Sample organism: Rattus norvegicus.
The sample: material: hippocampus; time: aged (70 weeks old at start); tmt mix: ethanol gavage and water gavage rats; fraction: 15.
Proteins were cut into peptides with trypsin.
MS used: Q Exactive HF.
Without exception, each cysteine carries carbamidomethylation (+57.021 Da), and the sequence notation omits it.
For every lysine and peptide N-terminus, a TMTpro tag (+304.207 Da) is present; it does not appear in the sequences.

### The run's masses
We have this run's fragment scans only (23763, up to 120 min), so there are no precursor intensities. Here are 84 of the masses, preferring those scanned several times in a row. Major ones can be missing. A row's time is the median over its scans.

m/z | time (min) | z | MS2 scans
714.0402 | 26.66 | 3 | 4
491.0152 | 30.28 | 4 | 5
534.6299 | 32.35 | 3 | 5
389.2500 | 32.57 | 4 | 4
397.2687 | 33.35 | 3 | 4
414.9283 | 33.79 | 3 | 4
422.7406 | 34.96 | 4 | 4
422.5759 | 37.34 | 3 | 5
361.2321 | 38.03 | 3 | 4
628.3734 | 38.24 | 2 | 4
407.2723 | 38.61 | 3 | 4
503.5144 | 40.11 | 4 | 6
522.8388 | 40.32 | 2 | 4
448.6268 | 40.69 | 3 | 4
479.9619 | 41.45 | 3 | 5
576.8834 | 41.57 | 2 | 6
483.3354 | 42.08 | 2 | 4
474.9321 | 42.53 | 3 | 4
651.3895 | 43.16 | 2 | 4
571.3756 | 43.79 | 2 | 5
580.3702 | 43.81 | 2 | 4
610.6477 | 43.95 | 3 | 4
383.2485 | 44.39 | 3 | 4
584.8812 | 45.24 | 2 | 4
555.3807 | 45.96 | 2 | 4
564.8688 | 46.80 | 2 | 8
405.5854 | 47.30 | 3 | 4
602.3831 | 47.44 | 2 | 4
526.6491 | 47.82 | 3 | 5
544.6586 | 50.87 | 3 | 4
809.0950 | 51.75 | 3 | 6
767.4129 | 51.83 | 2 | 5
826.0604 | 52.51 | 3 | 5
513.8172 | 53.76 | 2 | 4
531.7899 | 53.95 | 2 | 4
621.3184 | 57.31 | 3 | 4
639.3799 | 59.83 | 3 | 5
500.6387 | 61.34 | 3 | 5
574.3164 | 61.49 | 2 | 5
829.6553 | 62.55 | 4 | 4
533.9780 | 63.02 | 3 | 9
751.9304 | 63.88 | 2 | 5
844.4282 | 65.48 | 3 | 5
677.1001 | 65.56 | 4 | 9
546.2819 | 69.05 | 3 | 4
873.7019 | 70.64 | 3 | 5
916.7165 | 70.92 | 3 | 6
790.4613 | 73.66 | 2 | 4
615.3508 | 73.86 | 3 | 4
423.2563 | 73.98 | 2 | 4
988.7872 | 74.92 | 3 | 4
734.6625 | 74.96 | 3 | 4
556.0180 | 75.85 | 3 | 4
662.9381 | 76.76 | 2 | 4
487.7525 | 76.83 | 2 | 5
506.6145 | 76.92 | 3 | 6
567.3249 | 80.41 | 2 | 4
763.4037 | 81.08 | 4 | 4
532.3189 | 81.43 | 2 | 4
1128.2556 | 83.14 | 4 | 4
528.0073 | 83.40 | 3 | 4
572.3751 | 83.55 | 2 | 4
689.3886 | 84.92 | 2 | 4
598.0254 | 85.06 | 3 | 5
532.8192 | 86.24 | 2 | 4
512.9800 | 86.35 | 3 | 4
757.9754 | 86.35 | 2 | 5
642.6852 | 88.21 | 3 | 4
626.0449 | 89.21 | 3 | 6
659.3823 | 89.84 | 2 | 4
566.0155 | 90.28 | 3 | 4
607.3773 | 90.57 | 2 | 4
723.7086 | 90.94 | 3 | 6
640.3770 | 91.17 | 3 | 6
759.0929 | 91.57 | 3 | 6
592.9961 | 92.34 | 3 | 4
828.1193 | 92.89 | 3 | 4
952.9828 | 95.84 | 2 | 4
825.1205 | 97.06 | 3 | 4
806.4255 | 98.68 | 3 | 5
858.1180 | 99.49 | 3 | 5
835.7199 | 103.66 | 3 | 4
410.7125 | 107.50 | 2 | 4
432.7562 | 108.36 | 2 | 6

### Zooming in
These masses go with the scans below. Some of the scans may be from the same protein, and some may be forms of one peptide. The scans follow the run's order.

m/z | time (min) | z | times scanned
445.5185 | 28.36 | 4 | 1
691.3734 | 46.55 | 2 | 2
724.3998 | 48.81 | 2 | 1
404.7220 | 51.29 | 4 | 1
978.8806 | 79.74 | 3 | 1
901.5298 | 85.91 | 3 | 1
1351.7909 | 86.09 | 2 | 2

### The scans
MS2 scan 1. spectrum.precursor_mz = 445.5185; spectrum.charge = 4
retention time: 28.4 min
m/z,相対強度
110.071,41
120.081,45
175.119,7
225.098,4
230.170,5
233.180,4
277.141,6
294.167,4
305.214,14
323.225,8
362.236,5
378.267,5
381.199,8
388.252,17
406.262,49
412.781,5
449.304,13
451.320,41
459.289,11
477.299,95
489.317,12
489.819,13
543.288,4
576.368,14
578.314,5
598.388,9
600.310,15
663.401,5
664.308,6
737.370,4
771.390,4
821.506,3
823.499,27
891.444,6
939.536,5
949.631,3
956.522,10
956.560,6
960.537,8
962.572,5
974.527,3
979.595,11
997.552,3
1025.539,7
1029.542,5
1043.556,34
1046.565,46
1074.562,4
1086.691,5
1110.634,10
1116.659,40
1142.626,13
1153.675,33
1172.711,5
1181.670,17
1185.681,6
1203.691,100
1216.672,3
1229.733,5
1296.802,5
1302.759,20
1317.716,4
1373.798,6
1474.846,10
Likeliest peptide: TAVSHRPGAFK, 0.99
Source protein: Myeloid-derived growth factor (Mydgf, A0A8I5ZTQ0)
Peak assignments:
* 110.071 = immonium H
* 120.081 = immonium F
* 225.098 = internal SH
* 294.167 = internal HR
* 305.214 = intact tag
* 378.267 = a1
* 381.199 = internal SHR
* 406.262 = b1
* 449.304 = a2
* 451.320 = y1
* 459.289 = b2-H2O
* 477.299 = b2
* 576.368 = b3
* 598.388 = y2
* 663.401 = b4
* 823.499 = y5
* 939.536 = b6-NH3
* 956.560 = b6
* 962.572 = y6-NH3
* 979.595 = y6
* 1110.634 = b8
* 1116.659 = y7
* 1153.675 = a9
* 1181.670 = b9
* 1185.681 = y8-H2O
* 1203.691 = y8
* 1302.759 = y9
* 1373.798 = y10

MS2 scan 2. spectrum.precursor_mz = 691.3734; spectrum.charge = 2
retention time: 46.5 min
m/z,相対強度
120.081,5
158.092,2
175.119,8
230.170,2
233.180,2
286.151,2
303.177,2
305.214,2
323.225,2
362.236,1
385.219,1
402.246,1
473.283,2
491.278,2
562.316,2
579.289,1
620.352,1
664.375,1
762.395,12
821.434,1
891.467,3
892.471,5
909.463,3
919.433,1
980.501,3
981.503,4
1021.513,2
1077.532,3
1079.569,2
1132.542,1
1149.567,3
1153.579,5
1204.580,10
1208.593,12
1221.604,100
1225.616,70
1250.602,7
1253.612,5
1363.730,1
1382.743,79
Likeliest peptide: GEAEAFAVGAR, 0.90
Source protein: Flotillin-1 (Flot1, Q9Z1E1)
Peak assignments:
* 120.081 = immonium F
* 158.092 = y1-NH3
* 175.119 = y1
* 286.151 = y3-NH3
* 303.177 = y3
* 305.214 = intact tag
* 362.236 = b1
* 385.219 = y4-NH3
* 402.246 = y4
* 473.283 = y5
* 491.278 = b2
* 562.316 = b3
* 620.352 = y6
* 762.395 = b5
* 891.467 = y9
* 909.463 = b6
* 980.501 = b7
* 1079.569 = b8

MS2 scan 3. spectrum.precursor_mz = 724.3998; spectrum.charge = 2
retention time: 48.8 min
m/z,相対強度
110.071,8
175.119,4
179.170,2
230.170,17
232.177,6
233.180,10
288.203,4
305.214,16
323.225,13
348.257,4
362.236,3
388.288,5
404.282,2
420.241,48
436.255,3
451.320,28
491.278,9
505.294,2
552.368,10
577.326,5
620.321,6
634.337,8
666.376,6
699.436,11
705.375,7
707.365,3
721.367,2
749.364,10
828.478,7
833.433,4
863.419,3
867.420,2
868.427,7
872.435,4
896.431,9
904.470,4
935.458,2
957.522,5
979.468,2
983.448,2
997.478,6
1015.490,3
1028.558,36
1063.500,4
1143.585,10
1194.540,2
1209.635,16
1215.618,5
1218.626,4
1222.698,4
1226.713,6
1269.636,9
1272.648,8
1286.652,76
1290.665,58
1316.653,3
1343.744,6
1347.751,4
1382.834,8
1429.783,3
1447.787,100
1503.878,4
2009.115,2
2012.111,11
Likeliest peptide: N[+0.9840]AEEFTK, 0.99
Source protein: Ubiquitin-conjugating enzyme E2L 3 (Ube2l3, A0ABK0LLL1)
Peak assignments:
* 305.214 = intact tag
* 420.241 = b1
* 451.320 = y1
* 491.278 = b2
* 552.368 = y2
* 620.321 = b3
* 699.436 = y3
* 721.367 = a4
* 749.364 = b4
* 828.478 = y4
* 896.431 = b5
* 957.522 = y5
* 979.468 = b6-H2O
* 997.478 = b6
* 1028.558 = y6
* 1447.787 = parent

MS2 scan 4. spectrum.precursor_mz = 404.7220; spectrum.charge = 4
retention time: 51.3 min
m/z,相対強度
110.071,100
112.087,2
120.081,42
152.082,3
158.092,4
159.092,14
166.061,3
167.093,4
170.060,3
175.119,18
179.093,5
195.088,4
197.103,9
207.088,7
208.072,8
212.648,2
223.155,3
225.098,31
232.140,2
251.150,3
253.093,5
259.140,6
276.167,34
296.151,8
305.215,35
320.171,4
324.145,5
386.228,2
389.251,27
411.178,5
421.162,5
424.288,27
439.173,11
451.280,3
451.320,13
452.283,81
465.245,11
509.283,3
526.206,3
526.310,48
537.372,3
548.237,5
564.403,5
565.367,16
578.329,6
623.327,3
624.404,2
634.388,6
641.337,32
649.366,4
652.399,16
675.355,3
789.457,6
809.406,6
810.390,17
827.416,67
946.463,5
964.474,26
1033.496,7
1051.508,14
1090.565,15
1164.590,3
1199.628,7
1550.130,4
Likeliest peptide: FLSHWDHITR, 0.99
Source protein: Enoyl-CoA hydratase, mitochondrial (Echs1, P14604)
Peak assignments:
* 110.071 = immonium H
* 112.087 = immonium R-NH3
* 120.081 = immonium F
* 158.092 = y1-NH3
* 159.092 = immonium W
* 175.119 = y1
* 197.103 = internal SH-CO
* 207.088 = internal SH-H2O
* 223.155 = internal HI-CO
* 225.098 = internal SH
* 251.150 = internal HI
* 253.093 = internal DH
* 259.140 = y2-NH3
* 276.167 = y2
* 296.151 = internal HW-CO
* 305.215 = intact tag
* 324.145 = internal HW
* 386.228 = b4-H2O 2+
* 389.251 = y3
* 411.178 = internal SHW
* 424.288 = a1
* 439.173 = internal HWD
* 452.283 = b1
* 509.283 = y4-NH3
* 526.206 = internal SHWD
* 526.310 = y4
* 537.372 = a2
* 565.367 = b2
* 623.327 = y5-H2O
* 624.404 = a3
* 634.388 = b3-H2O
* 641.337 = y5
* 652.399 = b3
* 789.457 = b4
* 809.406 = y6-H2O
* 810.390 = y6-NH3
* 827.416 = y6
* 946.463 = y7-H2O
* 964.474 = y7
* 1033.496 = y8-H2O
* 1051.508 = y8
* 1090.565 = b6
* 1164.590 = y9

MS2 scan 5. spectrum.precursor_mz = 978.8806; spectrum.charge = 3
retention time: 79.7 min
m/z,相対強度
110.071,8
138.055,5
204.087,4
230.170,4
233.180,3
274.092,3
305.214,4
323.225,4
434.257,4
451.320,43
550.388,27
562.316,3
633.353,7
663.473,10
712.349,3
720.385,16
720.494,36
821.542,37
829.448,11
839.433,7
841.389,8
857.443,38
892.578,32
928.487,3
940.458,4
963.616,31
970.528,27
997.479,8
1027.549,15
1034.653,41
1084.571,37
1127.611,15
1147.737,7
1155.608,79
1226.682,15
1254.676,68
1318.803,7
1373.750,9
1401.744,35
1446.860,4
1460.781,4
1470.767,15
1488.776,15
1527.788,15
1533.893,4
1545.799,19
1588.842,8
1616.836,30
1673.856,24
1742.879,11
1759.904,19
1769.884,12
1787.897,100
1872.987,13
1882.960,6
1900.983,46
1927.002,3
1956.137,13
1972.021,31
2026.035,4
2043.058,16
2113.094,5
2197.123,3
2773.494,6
Likeliest peptide: EQASHLGGAVFSGAGNIAAATGLVK, 0.99
Source protein: Beta-synuclein (Sncb, Q63754)
Peak assignments:
* 110.071 = immonium H
* 305.214 = intact tag
* 434.257 = b1
* 451.320 = y1
* 550.388 = y2
* 562.316 = b2
* 633.353 = b3
* 663.473 = y3
* 720.385 = b4
* 720.494 = y4
* 821.542 = y5
* 829.448 = a5
* 839.433 = b5-H2O
* 857.443 = b5
* 892.578 = y6
* 963.616 = y7
* 970.528 = b6
* 1027.549 = b7
* 1034.653 = y8
* 1084.571 = b8
* 1127.611 = a9
* 1147.737 = y9
* 1155.608 = b9
* 1226.682 = a10
* 1254.676 = b10
* 1318.803 = y11
* 1373.750 = a11
* 1401.744 = b11
* 1446.860 = y13
* 1460.781 = a12
* 1470.767 = b12-H2O
* 1488.776 = b12
* 1527.788 = b13-H2O
* 1533.893 = y14
* 1545.799 = b13
* 1588.842 = a14
* 1616.836 = b14
* 1673.856 = b15
* 1759.904 = a16
* 1769.884 = b16-H2O
* 1787.897 = b16
* 1872.987 = a17
* 1882.960 = b17-H2O
* 1900.983 = b17
* 1972.021 = b18
* 2026.035 = b19-NH3
* 2043.058 = b19
* 2197.123 = b21-H2O

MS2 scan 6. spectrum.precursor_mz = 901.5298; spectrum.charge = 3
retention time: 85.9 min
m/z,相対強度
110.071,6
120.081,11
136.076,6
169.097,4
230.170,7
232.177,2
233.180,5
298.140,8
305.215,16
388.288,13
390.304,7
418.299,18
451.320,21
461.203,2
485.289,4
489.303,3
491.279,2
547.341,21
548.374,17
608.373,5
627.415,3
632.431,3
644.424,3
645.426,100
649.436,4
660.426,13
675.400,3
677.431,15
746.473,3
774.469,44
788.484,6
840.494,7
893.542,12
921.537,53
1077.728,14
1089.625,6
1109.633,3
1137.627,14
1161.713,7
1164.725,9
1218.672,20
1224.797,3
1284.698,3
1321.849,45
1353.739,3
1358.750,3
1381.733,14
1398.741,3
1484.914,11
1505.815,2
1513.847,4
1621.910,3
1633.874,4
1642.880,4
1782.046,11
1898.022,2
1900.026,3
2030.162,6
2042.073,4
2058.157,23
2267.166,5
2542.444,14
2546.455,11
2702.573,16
Likeliest peptide: IEINFPAEYPFKPPK, 0.99
Source protein: Ubiquitin-conjugating enzyme E2L 3 (Ube2l3, A0ABK0LLL1)
Peak assignments:
* 120.081 = immonium F
* 136.076 = immonium Y
* 169.097 = internal PA
* 298.140 = internal PAE
* 305.215 = intact tag
* 390.304 = a1
* 418.299 = b1
* 451.320 = y1
* 461.203 = internal PAEY
* 547.341 = b2
* 548.374 = y2
* 627.415 = y3-H2O
* 632.431 = a3
* 645.426 = y3
* 660.426 = b3
* 677.431 = internal PFK
* 746.473 = a4
* 774.469 = b4
* 840.494 = internal YPFK
* 893.542 = a5
* 921.537 = b5
* 1077.728 = y4
* 1089.625 = b7
* 1218.672 = b8
* 1224.797 = y5
* 1321.849 = y6
* 1353.739 = a9
* 1381.733 = b9
* 1484.914 = y7
* 1782.046 = y10
* 2030.162 = a12
* 2058.157 = b12
* 2702.573 = parent

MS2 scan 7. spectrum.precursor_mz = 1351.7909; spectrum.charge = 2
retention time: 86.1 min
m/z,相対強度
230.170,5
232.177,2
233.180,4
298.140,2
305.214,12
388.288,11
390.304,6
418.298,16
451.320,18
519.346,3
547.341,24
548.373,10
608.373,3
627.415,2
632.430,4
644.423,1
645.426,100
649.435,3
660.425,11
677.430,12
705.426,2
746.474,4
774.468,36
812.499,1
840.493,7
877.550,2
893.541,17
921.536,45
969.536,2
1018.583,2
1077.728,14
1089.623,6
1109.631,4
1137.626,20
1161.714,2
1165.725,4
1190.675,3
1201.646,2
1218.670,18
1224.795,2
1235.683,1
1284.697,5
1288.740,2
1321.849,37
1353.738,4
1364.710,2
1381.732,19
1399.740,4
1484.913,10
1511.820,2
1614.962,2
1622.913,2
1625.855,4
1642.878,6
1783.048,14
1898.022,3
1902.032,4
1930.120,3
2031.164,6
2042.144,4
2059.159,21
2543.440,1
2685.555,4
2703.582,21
The same neutral mass as scan 6, at another charge and at about the same time. Shared peaks include that scan's b9, y1, y2, y3, y4, y5, y6 and y7.
Likeliest peptide: IEINFPAEYPFKPPK, 0.99
Source protein: Ubiquitin-conjugating enzyme E2L 3 (Ube2l3, A0ABK0LLL1)
Peak assignments:
* 298.140 = internal PAE
* 305.214 = intact tag
* 390.304 = a1
* 418.298 = b1
* 451.320 = y1
* 519.346 = a2
* 547.341 = b2
* 548.373 = y2
* 627.415 = y3-H2O
* 632.430 = a3
* 645.426 = y3
* 660.425 = b3
* 677.430 = internal PFK
* 746.474 = a4
* 774.468 = b4
* 840.493 = internal YPFK
* 893.541 = a5
* 921.536 = b5
* 1018.583 = b6
* 1077.728 = y4
* 1089.623 = b7
* 1190.675 = a8
* 1201.646 = b8-NH3
* 1218.670 = b8
* 1224.795 = y5
* 1321.849 = y6
* 1353.738 = a9
* 1364.710 = b9-NH3
* 1381.732 = b9
* 1484.913 = y7
* 1625.855 = b11

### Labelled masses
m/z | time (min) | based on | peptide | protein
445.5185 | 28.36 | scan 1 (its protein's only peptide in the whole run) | TAVSHRPGAFK | Mydgf (rests on one peptide)
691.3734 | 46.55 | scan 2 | GEAEAFAVGAR | Flot1
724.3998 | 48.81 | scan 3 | N[+0.9840]AEEFTK | Ube2l3
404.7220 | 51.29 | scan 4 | FLSHWDHITR | Echs1
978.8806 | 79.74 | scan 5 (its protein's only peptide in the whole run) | EQASHLGGAVFSGAGNIAAATGLVK | Sncb (rests on one peptide)
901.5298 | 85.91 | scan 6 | IEINFPAEYPFKPPK | Ube2l3
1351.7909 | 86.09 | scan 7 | IEINFPAEYPFKPPK | Ube2l3

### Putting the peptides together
- Scans 3, 6 and 7: 2 peptides of Ubiquitin-conjugating enzyme E2L 3 (Ube2l3, A0ABK0LLL1). These scans cover residues 65-79 and 151-157 of its 166 residues.